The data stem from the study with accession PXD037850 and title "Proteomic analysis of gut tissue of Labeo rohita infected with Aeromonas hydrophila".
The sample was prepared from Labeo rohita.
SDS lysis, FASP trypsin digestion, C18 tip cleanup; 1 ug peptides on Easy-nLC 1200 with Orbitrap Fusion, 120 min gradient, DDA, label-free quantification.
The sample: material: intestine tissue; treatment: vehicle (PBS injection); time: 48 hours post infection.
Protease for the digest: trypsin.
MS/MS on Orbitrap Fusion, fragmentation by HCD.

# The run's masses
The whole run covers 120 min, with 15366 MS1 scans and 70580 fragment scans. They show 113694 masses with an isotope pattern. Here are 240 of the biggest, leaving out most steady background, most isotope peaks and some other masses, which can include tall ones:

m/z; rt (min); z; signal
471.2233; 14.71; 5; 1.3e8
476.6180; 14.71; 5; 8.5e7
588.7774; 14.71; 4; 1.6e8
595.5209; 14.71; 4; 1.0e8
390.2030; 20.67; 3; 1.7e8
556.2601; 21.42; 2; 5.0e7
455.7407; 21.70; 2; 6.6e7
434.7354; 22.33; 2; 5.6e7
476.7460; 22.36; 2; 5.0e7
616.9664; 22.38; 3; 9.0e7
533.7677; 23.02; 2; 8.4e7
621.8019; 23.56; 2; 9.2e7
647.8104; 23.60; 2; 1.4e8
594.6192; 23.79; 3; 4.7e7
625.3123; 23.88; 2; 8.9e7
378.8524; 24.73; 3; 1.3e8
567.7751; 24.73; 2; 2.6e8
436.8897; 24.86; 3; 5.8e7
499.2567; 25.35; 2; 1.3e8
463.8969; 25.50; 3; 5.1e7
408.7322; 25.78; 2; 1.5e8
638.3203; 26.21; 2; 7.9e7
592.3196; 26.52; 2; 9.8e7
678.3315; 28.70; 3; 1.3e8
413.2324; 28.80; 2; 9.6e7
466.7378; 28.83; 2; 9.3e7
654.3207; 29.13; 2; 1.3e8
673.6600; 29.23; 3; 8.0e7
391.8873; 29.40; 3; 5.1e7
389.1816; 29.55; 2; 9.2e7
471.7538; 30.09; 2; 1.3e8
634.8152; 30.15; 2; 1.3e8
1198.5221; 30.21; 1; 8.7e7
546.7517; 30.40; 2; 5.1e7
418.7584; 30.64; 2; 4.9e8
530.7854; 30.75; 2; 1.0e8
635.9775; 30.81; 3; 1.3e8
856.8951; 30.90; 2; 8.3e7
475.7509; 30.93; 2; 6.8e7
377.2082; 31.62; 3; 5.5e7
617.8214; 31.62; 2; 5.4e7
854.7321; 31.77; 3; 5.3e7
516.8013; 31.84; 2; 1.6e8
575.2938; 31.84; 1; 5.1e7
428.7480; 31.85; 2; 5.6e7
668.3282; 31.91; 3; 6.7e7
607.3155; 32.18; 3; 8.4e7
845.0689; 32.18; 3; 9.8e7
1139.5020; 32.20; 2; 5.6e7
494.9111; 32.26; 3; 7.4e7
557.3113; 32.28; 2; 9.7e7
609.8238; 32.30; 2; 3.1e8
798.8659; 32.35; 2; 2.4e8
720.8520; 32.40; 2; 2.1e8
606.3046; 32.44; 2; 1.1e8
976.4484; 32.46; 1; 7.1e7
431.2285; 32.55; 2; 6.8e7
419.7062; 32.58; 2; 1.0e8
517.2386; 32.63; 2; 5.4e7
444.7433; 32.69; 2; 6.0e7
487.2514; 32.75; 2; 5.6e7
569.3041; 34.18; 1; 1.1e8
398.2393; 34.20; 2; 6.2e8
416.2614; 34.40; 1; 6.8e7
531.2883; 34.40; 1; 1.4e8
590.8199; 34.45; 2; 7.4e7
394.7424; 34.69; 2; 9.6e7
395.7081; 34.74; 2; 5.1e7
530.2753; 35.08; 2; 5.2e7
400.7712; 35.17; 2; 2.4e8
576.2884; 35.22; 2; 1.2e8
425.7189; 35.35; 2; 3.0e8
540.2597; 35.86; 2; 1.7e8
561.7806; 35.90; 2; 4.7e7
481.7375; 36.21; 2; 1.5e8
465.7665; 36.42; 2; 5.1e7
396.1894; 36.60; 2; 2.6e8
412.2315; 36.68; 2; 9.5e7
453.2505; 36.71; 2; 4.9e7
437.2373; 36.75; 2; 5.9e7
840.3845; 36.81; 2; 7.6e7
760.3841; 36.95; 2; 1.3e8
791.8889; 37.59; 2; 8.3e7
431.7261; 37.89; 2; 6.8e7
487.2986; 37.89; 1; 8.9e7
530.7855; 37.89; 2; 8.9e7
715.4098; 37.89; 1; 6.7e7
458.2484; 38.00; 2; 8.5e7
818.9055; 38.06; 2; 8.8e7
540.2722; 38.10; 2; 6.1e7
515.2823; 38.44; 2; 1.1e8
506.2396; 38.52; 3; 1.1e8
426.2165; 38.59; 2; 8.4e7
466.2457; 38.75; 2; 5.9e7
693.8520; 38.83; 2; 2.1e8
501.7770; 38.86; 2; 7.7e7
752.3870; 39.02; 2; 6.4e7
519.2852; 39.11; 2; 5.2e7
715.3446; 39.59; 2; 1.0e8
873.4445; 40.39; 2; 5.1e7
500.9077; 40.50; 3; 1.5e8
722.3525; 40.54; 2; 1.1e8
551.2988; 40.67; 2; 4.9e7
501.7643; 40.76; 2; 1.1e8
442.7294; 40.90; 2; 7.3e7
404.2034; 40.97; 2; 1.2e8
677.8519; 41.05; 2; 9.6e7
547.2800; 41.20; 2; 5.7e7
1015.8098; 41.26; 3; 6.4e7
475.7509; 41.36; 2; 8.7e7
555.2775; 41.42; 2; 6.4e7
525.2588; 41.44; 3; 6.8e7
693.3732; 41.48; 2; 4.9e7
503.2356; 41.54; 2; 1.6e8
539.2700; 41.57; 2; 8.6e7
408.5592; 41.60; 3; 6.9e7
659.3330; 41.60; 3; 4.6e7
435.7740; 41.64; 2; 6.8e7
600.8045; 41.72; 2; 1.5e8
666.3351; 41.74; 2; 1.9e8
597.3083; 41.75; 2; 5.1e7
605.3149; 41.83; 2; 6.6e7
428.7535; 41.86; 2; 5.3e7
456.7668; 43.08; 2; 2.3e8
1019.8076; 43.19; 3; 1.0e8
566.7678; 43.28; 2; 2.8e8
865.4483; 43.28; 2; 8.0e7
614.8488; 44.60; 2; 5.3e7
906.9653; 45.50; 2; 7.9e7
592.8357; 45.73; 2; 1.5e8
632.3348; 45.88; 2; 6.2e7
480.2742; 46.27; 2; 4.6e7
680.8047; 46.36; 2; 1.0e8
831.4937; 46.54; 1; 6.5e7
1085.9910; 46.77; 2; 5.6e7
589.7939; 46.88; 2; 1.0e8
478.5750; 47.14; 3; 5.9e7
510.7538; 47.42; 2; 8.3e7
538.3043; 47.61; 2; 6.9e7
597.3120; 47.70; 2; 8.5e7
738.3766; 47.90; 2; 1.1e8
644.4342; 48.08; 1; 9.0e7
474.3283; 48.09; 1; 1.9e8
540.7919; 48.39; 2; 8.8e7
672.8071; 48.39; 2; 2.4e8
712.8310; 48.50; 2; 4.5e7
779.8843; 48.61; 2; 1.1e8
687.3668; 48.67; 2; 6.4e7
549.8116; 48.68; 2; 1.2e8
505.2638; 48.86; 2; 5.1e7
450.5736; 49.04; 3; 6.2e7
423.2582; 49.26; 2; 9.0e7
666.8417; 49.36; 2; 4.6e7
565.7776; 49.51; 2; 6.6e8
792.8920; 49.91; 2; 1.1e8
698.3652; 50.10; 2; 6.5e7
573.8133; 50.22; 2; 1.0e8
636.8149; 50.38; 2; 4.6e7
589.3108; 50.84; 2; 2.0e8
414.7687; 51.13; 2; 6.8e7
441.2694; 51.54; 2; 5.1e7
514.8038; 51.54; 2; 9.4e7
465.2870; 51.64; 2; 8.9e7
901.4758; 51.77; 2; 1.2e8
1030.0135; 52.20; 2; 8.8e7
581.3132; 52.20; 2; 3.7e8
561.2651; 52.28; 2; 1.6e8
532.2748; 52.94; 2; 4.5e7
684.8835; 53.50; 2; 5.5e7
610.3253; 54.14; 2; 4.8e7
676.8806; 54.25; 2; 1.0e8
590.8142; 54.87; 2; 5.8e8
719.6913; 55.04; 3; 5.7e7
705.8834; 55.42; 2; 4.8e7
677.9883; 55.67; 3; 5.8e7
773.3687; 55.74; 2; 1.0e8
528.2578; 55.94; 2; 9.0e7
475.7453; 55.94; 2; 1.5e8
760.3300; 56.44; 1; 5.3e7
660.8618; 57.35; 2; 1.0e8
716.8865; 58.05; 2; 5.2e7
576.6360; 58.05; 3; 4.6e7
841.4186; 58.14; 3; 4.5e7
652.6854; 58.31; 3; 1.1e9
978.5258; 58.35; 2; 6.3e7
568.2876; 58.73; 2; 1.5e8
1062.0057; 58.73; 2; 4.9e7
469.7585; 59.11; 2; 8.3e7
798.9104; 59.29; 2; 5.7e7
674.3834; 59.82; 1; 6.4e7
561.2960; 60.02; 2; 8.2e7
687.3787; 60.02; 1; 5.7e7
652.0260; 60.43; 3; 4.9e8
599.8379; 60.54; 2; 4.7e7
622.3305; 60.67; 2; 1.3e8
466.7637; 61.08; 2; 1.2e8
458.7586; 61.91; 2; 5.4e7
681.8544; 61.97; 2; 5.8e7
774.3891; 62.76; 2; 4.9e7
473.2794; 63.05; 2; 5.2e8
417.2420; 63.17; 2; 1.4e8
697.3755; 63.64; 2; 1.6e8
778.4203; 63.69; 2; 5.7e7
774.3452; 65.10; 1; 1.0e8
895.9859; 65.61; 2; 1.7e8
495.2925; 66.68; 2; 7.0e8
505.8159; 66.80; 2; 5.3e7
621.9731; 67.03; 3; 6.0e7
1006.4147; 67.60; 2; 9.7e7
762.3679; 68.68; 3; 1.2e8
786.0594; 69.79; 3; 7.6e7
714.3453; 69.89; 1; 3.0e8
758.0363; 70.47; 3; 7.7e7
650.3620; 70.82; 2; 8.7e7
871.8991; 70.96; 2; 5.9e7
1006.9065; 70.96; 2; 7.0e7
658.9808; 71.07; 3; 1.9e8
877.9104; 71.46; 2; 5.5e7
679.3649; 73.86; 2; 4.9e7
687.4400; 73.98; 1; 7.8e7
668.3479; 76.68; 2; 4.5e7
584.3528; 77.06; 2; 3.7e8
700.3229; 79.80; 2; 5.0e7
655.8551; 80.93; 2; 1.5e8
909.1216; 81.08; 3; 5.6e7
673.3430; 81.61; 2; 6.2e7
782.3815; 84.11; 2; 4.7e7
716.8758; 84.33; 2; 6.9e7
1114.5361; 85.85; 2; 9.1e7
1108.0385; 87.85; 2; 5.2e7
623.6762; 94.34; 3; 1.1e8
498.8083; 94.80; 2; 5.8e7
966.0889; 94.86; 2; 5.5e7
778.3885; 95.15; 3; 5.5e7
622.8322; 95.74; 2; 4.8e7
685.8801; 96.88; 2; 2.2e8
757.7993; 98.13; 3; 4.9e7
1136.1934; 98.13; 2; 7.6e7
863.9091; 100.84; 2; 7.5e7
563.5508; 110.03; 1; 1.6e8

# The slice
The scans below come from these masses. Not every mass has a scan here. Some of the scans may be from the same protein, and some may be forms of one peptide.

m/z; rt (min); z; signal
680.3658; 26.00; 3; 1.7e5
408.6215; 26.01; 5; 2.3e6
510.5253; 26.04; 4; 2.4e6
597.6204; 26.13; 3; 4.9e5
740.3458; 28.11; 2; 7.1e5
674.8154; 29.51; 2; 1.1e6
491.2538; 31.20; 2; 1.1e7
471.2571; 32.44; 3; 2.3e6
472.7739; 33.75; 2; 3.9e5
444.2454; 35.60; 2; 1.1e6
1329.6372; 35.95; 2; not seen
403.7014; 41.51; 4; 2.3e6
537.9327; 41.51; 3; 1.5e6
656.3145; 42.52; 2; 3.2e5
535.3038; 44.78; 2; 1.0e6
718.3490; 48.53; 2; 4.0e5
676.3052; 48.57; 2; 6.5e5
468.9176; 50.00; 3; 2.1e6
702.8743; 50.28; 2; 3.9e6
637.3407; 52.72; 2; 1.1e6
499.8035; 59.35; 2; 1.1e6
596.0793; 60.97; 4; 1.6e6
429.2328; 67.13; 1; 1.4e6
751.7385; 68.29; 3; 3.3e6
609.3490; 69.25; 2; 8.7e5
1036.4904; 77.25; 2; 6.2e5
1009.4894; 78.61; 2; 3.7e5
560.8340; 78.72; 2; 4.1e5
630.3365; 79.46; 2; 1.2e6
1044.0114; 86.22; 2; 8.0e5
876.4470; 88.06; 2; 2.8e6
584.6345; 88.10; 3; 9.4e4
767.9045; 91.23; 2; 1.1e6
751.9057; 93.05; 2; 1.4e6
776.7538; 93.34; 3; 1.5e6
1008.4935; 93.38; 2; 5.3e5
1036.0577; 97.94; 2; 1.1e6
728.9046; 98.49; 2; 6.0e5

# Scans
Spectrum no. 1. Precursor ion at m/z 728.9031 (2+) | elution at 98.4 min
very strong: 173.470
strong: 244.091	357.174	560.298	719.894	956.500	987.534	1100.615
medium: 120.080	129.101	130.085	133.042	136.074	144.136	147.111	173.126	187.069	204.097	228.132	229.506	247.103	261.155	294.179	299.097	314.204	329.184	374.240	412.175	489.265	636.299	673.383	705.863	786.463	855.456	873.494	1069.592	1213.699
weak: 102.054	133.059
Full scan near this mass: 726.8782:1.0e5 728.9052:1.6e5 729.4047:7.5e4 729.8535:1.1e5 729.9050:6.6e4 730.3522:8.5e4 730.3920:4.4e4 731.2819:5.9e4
What it could be:
1. QDLLNSLLADLNK | secure, 99%
Assignments: 129.101 y1-H2O | 130.085 y1-NH3 | 147.111 y1 | 187.069 internal-AD | 228.132 internal-LN | 244.091 b2 | 261.155 y2 | 314.204 internal-SLL | 329.184 a3 | 357.174 b3 | 374.240 y3 | 489.265 y4 | 560.298 y5 | 673.383 y6 | 719.894 parent-H2O^2 | 786.463 y7 | 873.494 y8 | 987.534 y9 | 1100.615 y10 | 1213.699 y11

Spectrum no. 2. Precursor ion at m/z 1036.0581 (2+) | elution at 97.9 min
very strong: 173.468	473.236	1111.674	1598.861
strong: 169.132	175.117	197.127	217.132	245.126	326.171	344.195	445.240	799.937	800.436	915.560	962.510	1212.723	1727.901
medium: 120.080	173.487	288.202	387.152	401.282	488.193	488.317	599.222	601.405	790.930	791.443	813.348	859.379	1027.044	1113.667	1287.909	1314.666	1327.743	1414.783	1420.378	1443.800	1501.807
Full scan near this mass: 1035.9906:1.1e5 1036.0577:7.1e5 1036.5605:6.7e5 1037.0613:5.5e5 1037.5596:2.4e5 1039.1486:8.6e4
What it could be:
1. FPVEPSSDTPVSQVLSLIR | secure, 99%
Assignments: 120.080 immonium F | 169.132 internal-PV-CO | 175.117 y1 | 197.127 internal-PV | 217.132 a2 | 245.126 b2 | 288.202 y2 | 326.171 internal-PVE | 344.195 b3 | 401.282 y3 | 445.240 a4 | 473.236 b4 | 488.193 internal-PSSDT | 488.317 y4 | 601.405 y5 | 790.930 y15-H2O^2 | 799.937 y15^2 | 800.436 y15^2 13C | 859.379 b8 | 915.560 y8 | 962.510 y18^2 | 1027.044 parent-H2O^2 | 1111.674 y10 | 1212.723 y11 | 1327.743 y12 | 1414.783 y13 | 1501.807 y14 | 1598.861 y15 | 1727.901 y16

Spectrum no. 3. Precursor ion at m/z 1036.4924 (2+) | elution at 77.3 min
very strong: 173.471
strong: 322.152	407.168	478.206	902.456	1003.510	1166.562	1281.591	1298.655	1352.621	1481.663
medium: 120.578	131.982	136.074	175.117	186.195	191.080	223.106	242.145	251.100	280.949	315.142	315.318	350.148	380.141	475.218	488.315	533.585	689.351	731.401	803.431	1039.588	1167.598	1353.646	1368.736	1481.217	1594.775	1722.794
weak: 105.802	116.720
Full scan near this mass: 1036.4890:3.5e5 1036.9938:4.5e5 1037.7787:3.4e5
What it could be:
1. YWGAIEADYTGNGGEVLTR | secure, 99%
Assignments: 136.074 immonium Y | 175.117 y1 | 315.142 internal-WGA | 322.152 a2 | 350.148 b2 | 380.141 internal-DYT | 407.168 b3 | 478.206 b4 | 488.315 y4 | 731.401 y7 | 902.456 y9 | 1003.510 y10 | 1166.562 y11 | 1281.591 y12 | 1352.621 y13 | 1481.663 y14 | 1594.775 y15 | 1722.794 y17

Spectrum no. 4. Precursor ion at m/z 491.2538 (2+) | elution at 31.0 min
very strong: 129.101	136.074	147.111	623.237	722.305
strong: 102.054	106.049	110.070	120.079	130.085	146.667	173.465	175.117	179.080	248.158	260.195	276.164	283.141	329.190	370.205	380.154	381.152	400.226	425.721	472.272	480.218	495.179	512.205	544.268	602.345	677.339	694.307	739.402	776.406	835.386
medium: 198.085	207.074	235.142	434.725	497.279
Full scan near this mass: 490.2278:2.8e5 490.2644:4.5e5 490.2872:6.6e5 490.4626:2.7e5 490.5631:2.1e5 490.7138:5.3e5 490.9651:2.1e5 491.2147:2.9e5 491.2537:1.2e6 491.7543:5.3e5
What it could be:
1. [+42.0106]-AEHDQVLK | secure, 99%
Assignments: 102.054 immonium E | 110.070 immonium H | 129.101 y1-H2O | 130.085 y1-NH3 | 147.111 y1 | 260.195 y2 | 370.205 y6^2 | 380.154 b3 | 425.721 y7-H2O^2 | 434.725 y7^2 | 480.218 internal-HDQV | 495.179 b4 | 602.345 y5 | 623.237 b5 | 694.307 a6 | 722.305 b6 | 739.402 y6 | 835.386 b7

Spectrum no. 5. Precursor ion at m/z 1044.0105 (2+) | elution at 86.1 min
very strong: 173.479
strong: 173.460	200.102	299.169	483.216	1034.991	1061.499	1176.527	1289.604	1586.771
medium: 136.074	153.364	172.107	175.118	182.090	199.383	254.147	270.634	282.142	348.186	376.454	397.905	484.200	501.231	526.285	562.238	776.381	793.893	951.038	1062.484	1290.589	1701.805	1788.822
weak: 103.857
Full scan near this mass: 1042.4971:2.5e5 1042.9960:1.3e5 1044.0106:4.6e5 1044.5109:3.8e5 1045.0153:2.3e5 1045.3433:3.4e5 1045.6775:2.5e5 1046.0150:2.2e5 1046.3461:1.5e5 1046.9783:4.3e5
What it could be:
1. QAVSDPSILDGLDLTEEER | secure, 99%
Assignments: 172.107 a2 | 175.118 y1 | 182.090 b2-H2O | 200.102 b2 | 282.142 b3-NH3 | 299.169 b3 | 483.216 b5-H2O | 484.200 b5-NH3 | 501.231 b5 | 526.285 internal-PSILD | 562.238 y4 | 776.381 y6 | 793.893 y14^2 | 1034.991 parent-H2O^2 | 1061.499 y9 | 1176.527 y10 | 1289.604 y11 | 1586.771 y14 | 1701.805 y15 | 1788.822 y16

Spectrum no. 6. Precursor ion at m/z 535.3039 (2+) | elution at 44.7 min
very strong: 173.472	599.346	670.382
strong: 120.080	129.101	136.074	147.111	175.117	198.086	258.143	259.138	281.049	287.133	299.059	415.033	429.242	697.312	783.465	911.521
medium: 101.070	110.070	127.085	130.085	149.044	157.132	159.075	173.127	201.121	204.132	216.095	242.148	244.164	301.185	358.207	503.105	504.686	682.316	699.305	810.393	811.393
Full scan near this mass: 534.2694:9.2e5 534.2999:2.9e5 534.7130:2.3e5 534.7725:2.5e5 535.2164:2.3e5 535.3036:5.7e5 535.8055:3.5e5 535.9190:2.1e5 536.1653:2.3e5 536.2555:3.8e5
What it could be:
1. GTGAIAGLAGGPK | secure, 99%
Assignments: 129.101 y1-H2O | 130.085 y1-NH3 | 147.111 y1 | 159.075 b2 | 198.086 b3-H2O | 216.095 b3 | 242.148 internal-GAI | 244.164 y2 | 259.138 a4 | 287.133 b4 | 301.185 y3 | 358.207 y4 | 429.242 y5 | 599.346 y7 | 670.382 y8 | 783.465 y9 | 911.521 y11

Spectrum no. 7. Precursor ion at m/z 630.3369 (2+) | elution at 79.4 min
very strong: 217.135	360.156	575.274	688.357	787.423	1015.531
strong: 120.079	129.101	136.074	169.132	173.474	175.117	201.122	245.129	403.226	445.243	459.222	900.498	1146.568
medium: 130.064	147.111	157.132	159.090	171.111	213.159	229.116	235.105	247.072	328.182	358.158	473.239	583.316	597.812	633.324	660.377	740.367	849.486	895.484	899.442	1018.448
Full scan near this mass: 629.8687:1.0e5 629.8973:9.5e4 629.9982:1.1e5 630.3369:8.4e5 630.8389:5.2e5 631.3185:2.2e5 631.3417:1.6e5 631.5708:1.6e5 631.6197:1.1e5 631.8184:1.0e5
What it could be:
1. IMDIVIGDIDR | secure, 99%
Assignments: 171.111 internal-IG | 175.117 y1 | 201.122 internal-DI-CO | 213.159 internal-IV | 217.135 a2 | 229.116 internal-DI | 245.129 b2 | 247.072 internal-MD | 328.182 internal-DIV | 360.156 b3 | 403.226 y3 | 445.243 a4 | 459.222 internal-MDIV | 473.239 b4 | 575.274 y5 | 688.357 y6 | 787.423 y7 | 900.498 y8 | 1015.531 y9 | 1146.568 y10

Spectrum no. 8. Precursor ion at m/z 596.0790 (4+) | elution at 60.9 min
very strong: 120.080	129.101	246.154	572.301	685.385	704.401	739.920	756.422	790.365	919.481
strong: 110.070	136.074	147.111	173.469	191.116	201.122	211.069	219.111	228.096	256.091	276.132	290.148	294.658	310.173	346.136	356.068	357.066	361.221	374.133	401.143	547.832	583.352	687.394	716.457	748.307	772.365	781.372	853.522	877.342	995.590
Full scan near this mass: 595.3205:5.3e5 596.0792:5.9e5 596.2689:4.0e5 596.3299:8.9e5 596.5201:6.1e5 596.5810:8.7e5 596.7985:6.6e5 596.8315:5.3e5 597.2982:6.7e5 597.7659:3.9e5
What it could be:
1. FAGIAQSDLAGNAAVAAHGATVLKK | probable, 90%
Assignments: 110.070 immonium H | 120.080 immonium F | 129.101 y1-H2O | 147.111 y1 | 191.116 a2 | 219.111 b2 | 276.132 b3 | 547.832 y11^2 | 583.352 y12^2 | 704.401 y15^2 | 716.457 y7 | 739.920 y16^2 | 790.365 b8 | 853.522 y8 | 995.590 y10

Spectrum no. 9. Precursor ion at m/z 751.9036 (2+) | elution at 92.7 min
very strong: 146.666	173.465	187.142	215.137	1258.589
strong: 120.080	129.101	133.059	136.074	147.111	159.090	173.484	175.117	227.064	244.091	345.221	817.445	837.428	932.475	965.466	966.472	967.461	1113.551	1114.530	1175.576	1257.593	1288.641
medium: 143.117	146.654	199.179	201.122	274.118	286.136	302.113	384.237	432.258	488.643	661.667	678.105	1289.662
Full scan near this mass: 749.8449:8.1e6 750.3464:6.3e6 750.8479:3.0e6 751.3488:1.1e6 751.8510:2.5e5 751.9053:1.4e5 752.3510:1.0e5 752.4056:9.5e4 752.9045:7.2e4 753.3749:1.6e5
What it could be:
1. TLLGWDNGLTWVK | probable, 95%
Assignments: 129.101 y1-H2O | 147.111 y1 | 159.090 immonium W | 187.142 a2 | 215.137 b2 | 432.258 y3 | 817.445 y7 | 932.475 y8 | 1175.576 y10

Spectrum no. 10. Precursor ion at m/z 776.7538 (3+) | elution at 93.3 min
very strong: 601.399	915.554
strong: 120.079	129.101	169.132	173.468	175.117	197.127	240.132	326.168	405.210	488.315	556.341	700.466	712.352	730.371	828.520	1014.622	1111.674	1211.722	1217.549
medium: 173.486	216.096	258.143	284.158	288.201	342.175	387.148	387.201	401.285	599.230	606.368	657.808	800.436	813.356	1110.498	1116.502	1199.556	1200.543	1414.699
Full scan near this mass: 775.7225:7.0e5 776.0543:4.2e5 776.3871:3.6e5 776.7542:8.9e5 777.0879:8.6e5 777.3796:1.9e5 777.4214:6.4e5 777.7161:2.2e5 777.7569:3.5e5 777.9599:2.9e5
Against scan 2, the neutral mass is about 257.14 Da heavier. Shared peaks include scan 2's y1, y2, y3, y4, y5, y8 and y10. Shifted by that mass: that scan's b4 to 730.371 (b6 here), b8 to 1116.502 (b10 here).
What it could be:
1. EKFPVEPSSDTPVSQVLSLIR | secure, 99%
Assignments: 120.079 immonium F | 169.132 internal-PV-CO | 175.117 y1 | 197.127 internal-PV | 216.096 internal-SQ | 240.132 b2-H2O | 258.143 b2 | 284.158 internal-PVS | 288.201 y2 | 326.168 internal-PVE | 387.148 internal-PSSD | 387.201 b3-H2O | 401.285 y3 | 405.210 b3 | 488.315 y4 | 556.341 y10^2 | 601.399 y5 | 657.808 b12^2 | 700.466 y6 | 730.371 b6 | 828.520 y7 | 915.554 y8 | 1014.622 y9 | 1111.674 y10 | 1116.502 b10 | 1199.556 b11-H2O | 1217.549 b11

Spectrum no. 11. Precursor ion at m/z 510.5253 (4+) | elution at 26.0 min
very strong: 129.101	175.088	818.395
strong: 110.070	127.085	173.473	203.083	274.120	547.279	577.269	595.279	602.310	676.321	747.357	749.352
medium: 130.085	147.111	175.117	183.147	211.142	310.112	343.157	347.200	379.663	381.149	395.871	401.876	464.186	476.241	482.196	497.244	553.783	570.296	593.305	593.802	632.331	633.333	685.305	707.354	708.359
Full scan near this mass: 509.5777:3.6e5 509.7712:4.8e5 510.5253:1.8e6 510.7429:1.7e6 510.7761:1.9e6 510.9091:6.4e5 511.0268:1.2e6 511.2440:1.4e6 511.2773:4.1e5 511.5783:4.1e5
What it could be:
1. GDHATILKPLANTHANTHK | secure, 99%
Assignments: 110.070 immonium H | 129.101 y1-H2O | 130.085 y1-NH3 | 147.111 y1 | 310.112 b3 | 381.149 b4 | 401.876 y11^3 | 464.186 b5-H2O | 482.196 b5 | 497.244 y9^2 | 553.783 y10^2 | 570.296 y5 | 577.269 b6-H2O | 593.305 y11-H2O^2 | 593.802 y11-NH3^2 | 595.279 b6 | 602.310 y11^2 | 707.354 y6 | 708.359 b7
Apparently also in the isolation window: AMAAEAEATR, 2+, precursor 510.74. Ions: 175.117 y1 | 203.083 b2 | 274.120 b3 | 347.200 y3 | 476.241 y4 | 547.279 y5 | 676.321 y6 | 747.357 y7 | 818.395 y8

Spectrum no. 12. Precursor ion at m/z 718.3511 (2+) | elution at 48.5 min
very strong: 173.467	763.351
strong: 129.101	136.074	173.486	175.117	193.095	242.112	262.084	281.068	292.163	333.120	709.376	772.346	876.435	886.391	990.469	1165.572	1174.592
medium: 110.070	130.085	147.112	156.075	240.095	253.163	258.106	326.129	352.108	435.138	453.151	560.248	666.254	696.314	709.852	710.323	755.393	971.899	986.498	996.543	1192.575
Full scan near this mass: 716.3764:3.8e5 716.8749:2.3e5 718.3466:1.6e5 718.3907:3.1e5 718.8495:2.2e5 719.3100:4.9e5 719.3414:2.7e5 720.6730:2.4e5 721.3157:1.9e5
What it could be:
1. TC[+57.0215]ALNIGTAETER | probable, 90%
Assignments: 175.117 y1 | 262.084 b2 | 333.120 b3 | 560.248 b5 | 763.351 y7 | 876.435 y8 | 990.469 y9 | 1174.592 y11

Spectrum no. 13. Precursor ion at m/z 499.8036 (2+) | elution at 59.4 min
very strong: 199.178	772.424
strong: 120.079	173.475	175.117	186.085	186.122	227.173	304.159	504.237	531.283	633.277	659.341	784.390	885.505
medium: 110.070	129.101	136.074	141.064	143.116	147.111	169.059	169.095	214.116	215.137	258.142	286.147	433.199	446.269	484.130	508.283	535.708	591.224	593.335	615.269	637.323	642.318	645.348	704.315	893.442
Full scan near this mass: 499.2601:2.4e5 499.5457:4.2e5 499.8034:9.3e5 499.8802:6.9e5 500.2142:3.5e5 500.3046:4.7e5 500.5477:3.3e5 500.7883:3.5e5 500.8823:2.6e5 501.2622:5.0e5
What it could be:
1. LLLQNLER | secure, 99%
Assignments: 175.117 y1 | 199.178 a2 | 227.173 b2 | 286.147 y2-H2O | 304.159 y2 | 531.283 y4 | 642.318 y5-NH3 | 659.341 y5 | 772.424 y6 | 885.505 y7

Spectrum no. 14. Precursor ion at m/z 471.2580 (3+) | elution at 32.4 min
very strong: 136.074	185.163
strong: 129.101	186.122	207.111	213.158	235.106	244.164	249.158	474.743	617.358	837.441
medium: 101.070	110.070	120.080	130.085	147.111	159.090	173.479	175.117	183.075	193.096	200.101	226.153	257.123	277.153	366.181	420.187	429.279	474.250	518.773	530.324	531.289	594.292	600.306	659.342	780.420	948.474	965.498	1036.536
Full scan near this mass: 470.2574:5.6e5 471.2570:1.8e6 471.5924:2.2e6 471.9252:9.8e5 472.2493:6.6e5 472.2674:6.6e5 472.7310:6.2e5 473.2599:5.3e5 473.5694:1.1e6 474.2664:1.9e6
What it could be:
1. VLYAQGYSTGKPK | secure, 99%
Assignments: 101.070 immonium Q | 129.101 y1-H2O | 130.085 y1-NH3 | 136.074 immonium Y | 147.111 y1 | 185.163 a2 | 186.122 internal-GK | 200.101 internal-AQ | 207.111 internal-YA-CO | 213.158 b2 | 226.153 y2-H2O | 235.106 internal-YA | 244.164 y2 | 249.158 internal-LY-CO | 257.123 internal-AQG | 277.153 internal-LY | 420.187 internal-YAQG | 429.279 y4 | 474.250 y9-H2O^2 | 474.743 y9-NH3^2 | 518.773 y10^2 | 530.324 y5 | 600.306 y11^2 | 617.358 y6 | 780.420 y7 | 837.441 y8 | 948.474 y9-NH3 | 965.498 y9 | 1036.536 y10

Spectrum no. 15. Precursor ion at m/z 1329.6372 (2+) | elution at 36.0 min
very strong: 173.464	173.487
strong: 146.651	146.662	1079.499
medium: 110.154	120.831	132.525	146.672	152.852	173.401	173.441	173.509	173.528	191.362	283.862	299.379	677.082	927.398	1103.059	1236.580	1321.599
What it could be: unassigned

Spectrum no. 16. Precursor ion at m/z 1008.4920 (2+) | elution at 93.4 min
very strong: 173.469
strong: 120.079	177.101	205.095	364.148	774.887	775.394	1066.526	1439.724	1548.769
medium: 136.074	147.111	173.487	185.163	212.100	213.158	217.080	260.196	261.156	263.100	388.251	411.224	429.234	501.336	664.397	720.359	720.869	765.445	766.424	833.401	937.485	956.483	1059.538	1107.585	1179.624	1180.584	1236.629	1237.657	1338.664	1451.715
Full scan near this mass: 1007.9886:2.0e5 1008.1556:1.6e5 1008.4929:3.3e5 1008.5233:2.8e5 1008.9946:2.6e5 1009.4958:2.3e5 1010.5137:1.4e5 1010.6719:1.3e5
What it could be:
1. GFFDPNTEDNLTYLQLK isolated at M+1 | secure, 99%
Assignments: 120.079 immonium F | 136.074 immonium Y | 147.111 y1 | 177.101 a2 | 205.095 b2 | 260.196 y2 | 388.251 y3 | 501.336 y4 | 664.397 y5 | 765.445 y6 | 774.887 y13^2 | 775.394 y13^2 13C | 1107.585 y9 | 1236.629 y10 | 1451.715 y12 | 1548.769 y13

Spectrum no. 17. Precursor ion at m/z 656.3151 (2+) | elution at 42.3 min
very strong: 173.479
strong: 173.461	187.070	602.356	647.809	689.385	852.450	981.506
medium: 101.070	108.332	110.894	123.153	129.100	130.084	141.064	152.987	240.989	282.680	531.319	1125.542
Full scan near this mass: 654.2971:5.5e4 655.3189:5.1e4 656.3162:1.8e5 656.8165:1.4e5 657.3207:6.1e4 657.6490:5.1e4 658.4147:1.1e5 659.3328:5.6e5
What it could be:
1. GEGSEYSAAVSVR | secure, 99%
Assignments: 187.070 b2 | 531.319 y5 | 602.356 y6 | 689.385 y7 | 852.450 y8 | 1125.542 y11

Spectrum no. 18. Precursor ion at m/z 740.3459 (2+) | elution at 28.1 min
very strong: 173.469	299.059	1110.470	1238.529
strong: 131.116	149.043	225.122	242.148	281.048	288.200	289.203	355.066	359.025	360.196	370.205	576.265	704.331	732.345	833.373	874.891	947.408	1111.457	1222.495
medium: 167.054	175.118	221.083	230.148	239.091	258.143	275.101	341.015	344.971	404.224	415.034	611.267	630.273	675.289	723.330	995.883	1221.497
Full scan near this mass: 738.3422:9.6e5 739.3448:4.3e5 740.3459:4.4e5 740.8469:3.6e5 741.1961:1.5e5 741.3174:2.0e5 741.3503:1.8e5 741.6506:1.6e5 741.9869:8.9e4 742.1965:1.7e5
What it could be:
1. LQQYNEQTDQGR | secure, 99%
Assignments: 175.118 y1 | 225.122 b2-NH3 | 242.148 b2 | 360.196 y3 | 370.205 b3 | 576.265 y5 | 675.289 y11-NH3^2 | 704.331 y6 | 833.373 y7 | 947.408 y8 | 1110.470 y9 | 1221.497 y10-NH3 | 1238.529 y10

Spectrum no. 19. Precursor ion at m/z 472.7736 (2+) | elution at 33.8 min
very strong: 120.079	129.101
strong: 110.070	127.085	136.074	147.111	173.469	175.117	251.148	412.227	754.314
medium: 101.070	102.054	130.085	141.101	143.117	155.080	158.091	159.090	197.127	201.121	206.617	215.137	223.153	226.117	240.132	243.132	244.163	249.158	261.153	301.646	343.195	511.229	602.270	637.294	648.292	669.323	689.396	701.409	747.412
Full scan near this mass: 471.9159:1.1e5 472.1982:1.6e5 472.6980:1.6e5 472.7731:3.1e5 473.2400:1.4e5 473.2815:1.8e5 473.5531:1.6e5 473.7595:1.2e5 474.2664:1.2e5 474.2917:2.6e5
What it could be:
1. DKVDILNK | probable, 85%
Assignments: 129.101 y1-H2O | 130.085 y1-NH3 | 147.111 y1 | 226.117 b2-H2O | 244.163 y4^2 | 261.153 y2 | 343.195 b3 | 701.409 y6

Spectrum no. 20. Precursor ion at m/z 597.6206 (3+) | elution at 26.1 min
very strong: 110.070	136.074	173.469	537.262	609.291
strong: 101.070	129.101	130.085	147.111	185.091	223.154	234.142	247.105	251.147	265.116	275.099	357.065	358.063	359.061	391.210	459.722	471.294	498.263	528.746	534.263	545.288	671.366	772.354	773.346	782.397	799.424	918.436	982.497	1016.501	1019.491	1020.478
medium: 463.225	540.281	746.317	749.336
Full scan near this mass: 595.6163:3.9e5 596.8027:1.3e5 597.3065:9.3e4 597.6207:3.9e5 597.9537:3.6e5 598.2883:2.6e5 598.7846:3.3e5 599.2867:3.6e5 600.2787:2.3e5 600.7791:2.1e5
What it could be:
1. HIETQYTGAQQHYSK | secure, 99%
Assignments: 101.070 immonium Q | 110.070 immonium H | 129.101 y1-H2O | 130.085 y1-NH3 | 136.074 immonium Y | 147.111 y1 | 223.154 a2 | 234.142 y2 | 247.105 internal-YT-H2O | 251.147 b2 | 265.116 internal-YT | 459.722 y8^2 | 463.225 b4-H2O | 534.263 y4 | 609.291 b5 | 772.354 b6 | 773.346 y6-NH3 | 918.436 y8 | 1019.491 y9

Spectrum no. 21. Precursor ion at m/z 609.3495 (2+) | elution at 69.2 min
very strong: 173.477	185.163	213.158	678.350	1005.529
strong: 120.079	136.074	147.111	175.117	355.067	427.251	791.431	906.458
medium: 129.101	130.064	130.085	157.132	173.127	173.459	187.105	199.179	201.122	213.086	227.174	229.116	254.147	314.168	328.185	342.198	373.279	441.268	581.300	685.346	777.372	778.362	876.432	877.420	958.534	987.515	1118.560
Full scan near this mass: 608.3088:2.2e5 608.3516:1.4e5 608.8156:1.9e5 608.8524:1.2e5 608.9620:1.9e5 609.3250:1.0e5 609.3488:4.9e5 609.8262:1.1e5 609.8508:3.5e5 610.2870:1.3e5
What it could be:
1. LVVDLPTYAAR | secure, 99%
Assignments: 136.074 immonium Y | 175.117 y1 | 185.163 a2 | 201.122 internal-DL-CO | 213.158 b2 | 229.116 internal-DL | 314.168 internal-VVD | 328.185 internal-VDL | 427.251 b4 | 581.300 y5 | 678.350 y6 | 791.431 y7 | 906.458 y8 | 987.515 y9-H2O | 1005.529 y9

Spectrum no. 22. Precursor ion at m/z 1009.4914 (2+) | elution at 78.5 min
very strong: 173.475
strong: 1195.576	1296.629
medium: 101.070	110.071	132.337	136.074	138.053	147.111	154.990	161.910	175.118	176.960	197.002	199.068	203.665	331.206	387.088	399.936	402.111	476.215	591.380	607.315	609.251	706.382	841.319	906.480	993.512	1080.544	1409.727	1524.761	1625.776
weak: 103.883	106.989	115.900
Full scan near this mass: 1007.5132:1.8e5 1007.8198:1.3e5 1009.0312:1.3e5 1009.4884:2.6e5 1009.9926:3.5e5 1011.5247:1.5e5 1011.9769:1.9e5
What it could be:
1. YTQTDLTDSSSLVFEGVR | secure, 99%
Assignments: 101.070 immonium Q | 136.074 immonium Y | 175.118 y1 | 331.206 y3 | 476.215 b4-H2O | 607.315 y5 | 609.251 b5 | 706.382 y6 | 906.480 y8 | 993.512 y9 | 1080.544 y10 | 1195.576 y11 | 1296.629 y12 | 1409.727 y13 | 1524.761 y14 | 1625.776 y15

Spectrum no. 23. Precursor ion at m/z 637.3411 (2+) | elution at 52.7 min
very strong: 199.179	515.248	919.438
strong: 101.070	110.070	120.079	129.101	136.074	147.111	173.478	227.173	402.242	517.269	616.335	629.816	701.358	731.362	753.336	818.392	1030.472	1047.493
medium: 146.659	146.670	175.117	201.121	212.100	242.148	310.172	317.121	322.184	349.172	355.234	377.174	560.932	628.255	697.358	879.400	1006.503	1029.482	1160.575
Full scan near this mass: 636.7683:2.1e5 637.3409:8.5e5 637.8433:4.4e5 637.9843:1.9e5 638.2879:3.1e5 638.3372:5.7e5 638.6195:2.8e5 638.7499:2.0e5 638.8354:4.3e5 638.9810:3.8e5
What it could be:
1. LLQTSDVDNLR | secure, 99%
Assignments: 101.070 immonium Q | 175.117 y1 | 199.179 a2 | 227.173 b2 | 242.148 internal-LQ | 355.234 b3 | 402.242 y3 | 515.248 y9-H2O^2 | 517.269 y4 | 616.335 y5 | 731.362 y6 | 818.392 y7 | 919.438 y8 | 1029.482 y9-H2O | 1030.472 y9-NH3 | 1047.493 y9 | 1160.575 y10

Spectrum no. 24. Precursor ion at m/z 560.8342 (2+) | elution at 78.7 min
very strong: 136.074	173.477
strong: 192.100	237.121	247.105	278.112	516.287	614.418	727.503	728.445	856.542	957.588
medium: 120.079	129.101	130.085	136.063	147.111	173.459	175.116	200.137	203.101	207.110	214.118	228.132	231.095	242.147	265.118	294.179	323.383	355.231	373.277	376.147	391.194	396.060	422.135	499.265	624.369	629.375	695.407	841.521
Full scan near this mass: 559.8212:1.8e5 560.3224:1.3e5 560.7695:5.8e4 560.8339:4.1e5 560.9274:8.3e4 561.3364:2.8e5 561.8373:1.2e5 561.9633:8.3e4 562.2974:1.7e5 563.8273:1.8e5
What it could be:
1. YTELLQLIK | secure, 99%
Assignments: 129.101 y1-H2O | 130.085 y1-NH3 | 136.074 immonium Y | 147.111 y1 | 203.101 internal-TE-CO | 231.095 internal-TE | 237.121 a2 | 242.147 internal-LQ | 247.105 b2-H2O | 265.118 b2 | 355.231 internal-LLQ | 373.277 y3 | 376.147 b3-H2O | 614.418 y5 | 727.503 y6 | 856.542 y7 | 957.588 y8
Apparently also in the isolation window: YNIVLPPFR, 2+, precursor 559.82. Ions: 175.116 y1 | 278.112 b2 | 391.194 b3 | 516.287 y4 | 629.375 y5 | 841.521 y7

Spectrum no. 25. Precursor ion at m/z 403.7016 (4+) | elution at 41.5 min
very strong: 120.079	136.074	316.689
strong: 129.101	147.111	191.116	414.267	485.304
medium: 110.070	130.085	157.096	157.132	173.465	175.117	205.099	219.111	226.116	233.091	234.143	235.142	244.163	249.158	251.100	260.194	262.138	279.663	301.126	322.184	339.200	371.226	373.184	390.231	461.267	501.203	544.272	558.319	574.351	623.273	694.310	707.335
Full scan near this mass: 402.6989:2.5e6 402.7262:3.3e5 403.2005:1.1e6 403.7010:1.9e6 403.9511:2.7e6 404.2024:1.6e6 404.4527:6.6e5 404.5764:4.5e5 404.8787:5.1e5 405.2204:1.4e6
What it could be:
1. LYNYHFTDPAKDK | probable, 90%
Assignments: 110.070 immonium H | 120.079 immonium F | 129.101 y1-H2O | 130.085 y1-NH3 | 136.074 immonium Y | 147.111 y1 | 249.158 a2 | 262.138 y2 | 279.663 y5^2 | 301.126 internal-YH | 373.184 b3-H2O | 390.231 y3 | 461.267 y4 | 501.203 internal-HFTD | 558.319 y5

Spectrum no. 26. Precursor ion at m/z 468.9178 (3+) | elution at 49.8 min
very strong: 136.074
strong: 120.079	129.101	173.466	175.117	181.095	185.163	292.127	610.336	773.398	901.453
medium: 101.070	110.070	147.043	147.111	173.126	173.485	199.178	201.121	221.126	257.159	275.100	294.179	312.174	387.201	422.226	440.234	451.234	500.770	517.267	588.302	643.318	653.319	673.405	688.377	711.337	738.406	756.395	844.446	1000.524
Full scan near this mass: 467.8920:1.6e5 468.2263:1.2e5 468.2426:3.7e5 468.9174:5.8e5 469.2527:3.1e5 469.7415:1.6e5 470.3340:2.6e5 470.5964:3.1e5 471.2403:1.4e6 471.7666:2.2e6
What it could be:
1. YQLVGAYGIQHR | secure, 99%
Assignments: 101.070 immonium Q | 110.070 immonium H | 136.074 immonium Y | 175.117 y1 | 275.100 b2-NH3 | 292.127 b2 | 312.174 y2 | 387.201 y6^2 | 440.234 y3 | 451.234 y8^2 | 500.770 y9^2 | 610.336 y5 | 773.398 y6 | 844.446 y7 | 901.453 y8 | 1000.524 y9

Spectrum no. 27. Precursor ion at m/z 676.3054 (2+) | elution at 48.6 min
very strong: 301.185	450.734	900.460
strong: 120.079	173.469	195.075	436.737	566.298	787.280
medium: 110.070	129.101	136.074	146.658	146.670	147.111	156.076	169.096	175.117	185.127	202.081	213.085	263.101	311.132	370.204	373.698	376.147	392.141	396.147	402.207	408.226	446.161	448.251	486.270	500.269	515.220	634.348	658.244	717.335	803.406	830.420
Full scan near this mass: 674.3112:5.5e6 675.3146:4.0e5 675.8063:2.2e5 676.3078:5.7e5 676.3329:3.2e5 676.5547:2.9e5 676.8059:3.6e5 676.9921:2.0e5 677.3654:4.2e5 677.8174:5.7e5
What it could be:
1. FDEELTEGEGPK isolated at M+1 | probable, 90%
Assignments: 120.079 immonium F | 129.101 y1-H2O | 147.111 y1 | 263.101 b2 | 301.185 y3 | 392.141 b3 | 717.335 y7 | 830.420 y8

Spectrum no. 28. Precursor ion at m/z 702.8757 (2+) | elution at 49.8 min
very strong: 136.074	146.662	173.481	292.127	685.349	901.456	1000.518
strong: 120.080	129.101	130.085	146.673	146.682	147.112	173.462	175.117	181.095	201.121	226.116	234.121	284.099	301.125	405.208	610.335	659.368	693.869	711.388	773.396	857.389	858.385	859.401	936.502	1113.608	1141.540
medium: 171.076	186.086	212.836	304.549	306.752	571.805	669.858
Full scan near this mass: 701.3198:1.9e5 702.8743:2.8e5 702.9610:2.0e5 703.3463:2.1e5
The same neutral mass as scan 26, at another charge and at about the same time. Shared peaks include scan 26's b2, y1, y5, y6, y8 and y9.
What it could be:
1. YQLVGAYGIQHR | secure, 99%
Assignments: 136.074 immonium Y | 175.117 y1 | 292.127 b2 | 405.208 b3 | 610.335 y5 | 693.869 parent-H2O^2 | 773.396 y6 | 901.456 y8 | 1000.518 y9 | 1113.608 y10

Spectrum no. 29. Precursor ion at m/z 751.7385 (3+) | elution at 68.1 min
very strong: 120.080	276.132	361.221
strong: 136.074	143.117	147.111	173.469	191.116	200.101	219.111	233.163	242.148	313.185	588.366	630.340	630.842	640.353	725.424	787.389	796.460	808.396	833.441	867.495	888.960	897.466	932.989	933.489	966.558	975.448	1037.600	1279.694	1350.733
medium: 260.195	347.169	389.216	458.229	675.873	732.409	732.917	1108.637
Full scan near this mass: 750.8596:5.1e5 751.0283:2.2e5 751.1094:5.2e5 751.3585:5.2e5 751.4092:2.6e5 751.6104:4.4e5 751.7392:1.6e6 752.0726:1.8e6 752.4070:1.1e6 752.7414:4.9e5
Relative to scan 8, the neutral mass is about 128.09 Da lighter. Recurring here: that scan's b2, b3 and y1. Moved by the same mass, divided by the ion's charge: scan 8's y7 to 588.366 (y6 here), y8 to 725.424 (y7 here), y10 to 867.495 (y9 here), y15^2 to 640.353 (y14^2 here), y16^2 to 675.873 (y15^2 here).
What it could be:
1. FAGIAQSDLAGNAAVAAHGATVLK | secure, 99%
Assignments: 120.080 immonium F | 147.111 y1 | 191.116 a2 | 200.101 internal-AQ | 219.111 b2 | 242.148 internal-AGI | 260.195 y2 | 276.132 b3 | 313.185 internal-IAQ | 361.221 a4 | 389.216 b4 | 588.366 y6 | 640.353 y14^2 | 675.873 y15^2 | 725.424 y7 | 732.409 y16^2 | 732.917 y16^2 13C | 796.460 y8 | 833.441 y18^2 | 867.495 y9 | 888.960 y19-NH3^2 | 897.466 y19^2 | 932.989 y20^2 | 933.489 y20^2 13C | 966.558 y10 | 1037.600 y11 | 1108.637 y12 | 1279.694 y14 | 1350.733 y15

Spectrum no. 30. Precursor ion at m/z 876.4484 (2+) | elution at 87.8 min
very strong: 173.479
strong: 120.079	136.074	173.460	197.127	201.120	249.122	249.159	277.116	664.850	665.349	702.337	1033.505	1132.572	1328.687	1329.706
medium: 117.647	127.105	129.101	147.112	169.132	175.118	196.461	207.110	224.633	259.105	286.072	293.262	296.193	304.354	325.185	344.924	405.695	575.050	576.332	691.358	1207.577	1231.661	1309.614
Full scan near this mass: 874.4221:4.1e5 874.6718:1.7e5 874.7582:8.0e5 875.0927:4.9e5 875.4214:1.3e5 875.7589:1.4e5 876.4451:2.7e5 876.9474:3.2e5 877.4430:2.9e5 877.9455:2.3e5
What it could be:
1. EFFPVVNLDDSTLQK | secure, 99%
Assignments: 120.079 immonium F | 129.101 y1-H2O | 147.112 y1 | 249.122 a2 | 259.105 b2-H2O | 277.116 b2 | 296.193 internal-PVV | 576.332 y5 | 664.850 y12^2 | 665.349 y12^2 13C | 691.358 y6 | 1033.505 y9 | 1132.572 y10 | 1231.661 y11 | 1328.687 y12

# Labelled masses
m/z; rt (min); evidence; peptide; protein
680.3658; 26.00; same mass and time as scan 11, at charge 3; GDHATILKPLANTHANTHK; Myoglobin (A0A498NDP2)
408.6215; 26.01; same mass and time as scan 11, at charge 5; GDHATILKPLANTHANTHK; Myoglobin (A0A498NDP2)
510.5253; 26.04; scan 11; GDHATILKPLANTHANTHK; Myoglobin (A0A498NDP2)
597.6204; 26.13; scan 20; HIETQYTGAQQHYSK; Desmoplakin-like isoform X1 (A0A498NST9)
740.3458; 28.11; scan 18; LQQYNEQTDQGR; Desmoplakin-like isoform X1 (A0A498NST9)
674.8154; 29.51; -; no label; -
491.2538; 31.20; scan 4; [+42.0106]-AEHDQVLK; Myoglobin (A0A498NDP2)
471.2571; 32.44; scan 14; VLYAQGYSTGKPK; Microsomal glutathione S-transferase 3 (A0ABQ8LNP9)
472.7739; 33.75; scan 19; DKVDILNK; -
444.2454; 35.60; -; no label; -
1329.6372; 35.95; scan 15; no label; -
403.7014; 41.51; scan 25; LYNYHFTDPAKDK; Lipase maturation factor (A0ABQ8MSD2)
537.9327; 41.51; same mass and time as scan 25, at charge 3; LYNYHFTDPAKDK; Lipase maturation factor (A0ABQ8MSD2)
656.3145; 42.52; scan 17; GEGSEYSAAVSVR; Desmoplakin-like isoform X1 (A0A498NST9)
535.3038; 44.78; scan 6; GTGAIAGLAGGPK; Desmoplakin-like isoform X1 (A0A498NST9)
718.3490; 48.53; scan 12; TC[+57.0215]ALNIGTAETER; Desmoplakin-like isoform X1 (A0A498NST9)
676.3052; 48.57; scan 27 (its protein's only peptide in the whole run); FDEELTEGEGPK isolated at M+1; ERO1-like protein alpha (A0A498LKD0) (rests on one peptide)
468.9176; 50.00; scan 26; YQLVGAYGIQHR; Lipase maturation factor (A0ABQ8MSD2)
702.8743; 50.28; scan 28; YQLVGAYGIQHR; Lipase maturation factor (A0ABQ8MSD2)
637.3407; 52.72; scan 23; LLQTSDVDNLR; Desmoplakin-like isoform X1 (A0A498NST9)
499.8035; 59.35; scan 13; LLLQNLER; Desmoplakin-like isoform X1 (A0A498NST9)
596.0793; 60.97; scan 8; FAGIAQSDLAGNAAVAAHGATVLKK; Myoglobin (A0A498NDP2)
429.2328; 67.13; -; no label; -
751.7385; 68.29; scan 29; FAGIAQSDLAGNAAVAAHGATVLK; Myoglobin (A0A498NDP2)
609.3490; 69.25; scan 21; LVVDLPTYAAR; Desmoplakin-like isoform X1 (A0A498NST9)
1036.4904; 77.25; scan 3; YWGAIEADYTGNGGEVLTR; Myoglobin (A0A498NDP2)
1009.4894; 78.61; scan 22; YTQTDLTDSSSLVFEGVR; Desmoplakin-like isoform X1 (A0A498NST9)
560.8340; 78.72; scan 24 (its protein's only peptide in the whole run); YTELLQLIK; 5-demethoxyubiquinone mitochondrial (A0A498LXQ3) (rests on one peptide)
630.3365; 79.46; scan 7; IMDIVIGDIDR; Myoglobin (A0A498NDP2)
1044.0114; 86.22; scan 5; QAVSDPSILDGLDLTEEER; Eukaryotic translation initiation factor 2 subunit 1 (A0ABQ8LXW8)
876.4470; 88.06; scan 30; EFFPVVNLDDSTLQK; Lipase maturation factor (A0ABQ8MSD2)
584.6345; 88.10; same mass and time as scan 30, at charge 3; EFFPVVNLDDSTLQK; Lipase maturation factor (A0ABQ8MSD2)
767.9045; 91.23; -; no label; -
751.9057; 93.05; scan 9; TLLGWDNGLTWVK; Microsomal glutathione S-transferase 3 (A0ABQ8LNP9)
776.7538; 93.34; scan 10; EKFPVEPSSDTPVSQVLSLIR; Lipase maturation factor (A0ABQ8MSD2)
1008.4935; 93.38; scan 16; GFFDPNTEDNLTYLQLK isolated at M+1; Desmoplakin-like isoform X1 (A0A498NST9)
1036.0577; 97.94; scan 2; FPVEPSSDTPVSQVLSLIR; Lipase maturation factor (A0ABQ8MSD2)
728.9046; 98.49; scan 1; QDLLNSLLADLNK; Desmoplakin-like isoform X1 (A0A498NST9)

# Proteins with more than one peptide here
- Scans 1, 6, 12, 13, 16, 17, 18, 20, 21, 22 and 23: 11 peptides of Desmoplakin-like isoform X1 (ROHU_014574, A0A498NST9). These scans cover residues 560-598, 754-778, 1469-1481, 1691-1698, 1727-1744, 1786-1798, 1996-2006 and 2183-2199 of its 2649 residues.
- Scans 2, 10, 25, 26, 28 and 30: 5 peptides of Lipase maturation factor (H4Q32_021820, A0ABQ8MSD2). These scans cover residues 431-442, 546-558, 572-586 and 595-615 of its 700 residues.
- Scans 3, 4, 7, 8, 11 and 29: 6 peptides of Myoglobin (ROHU_018414, A0A498NDP2). These scans cover residues 45-71, 86-110, 119-137 and 171-181 of its 190 residues.
- Scans 9 and 14: 2 peptides of Microsomal glutathione S-transferase 3 (H4Q32_015161, A0ABQ8LNP9). These scans cover residues 54-66 and 91-103 of its 109 residues.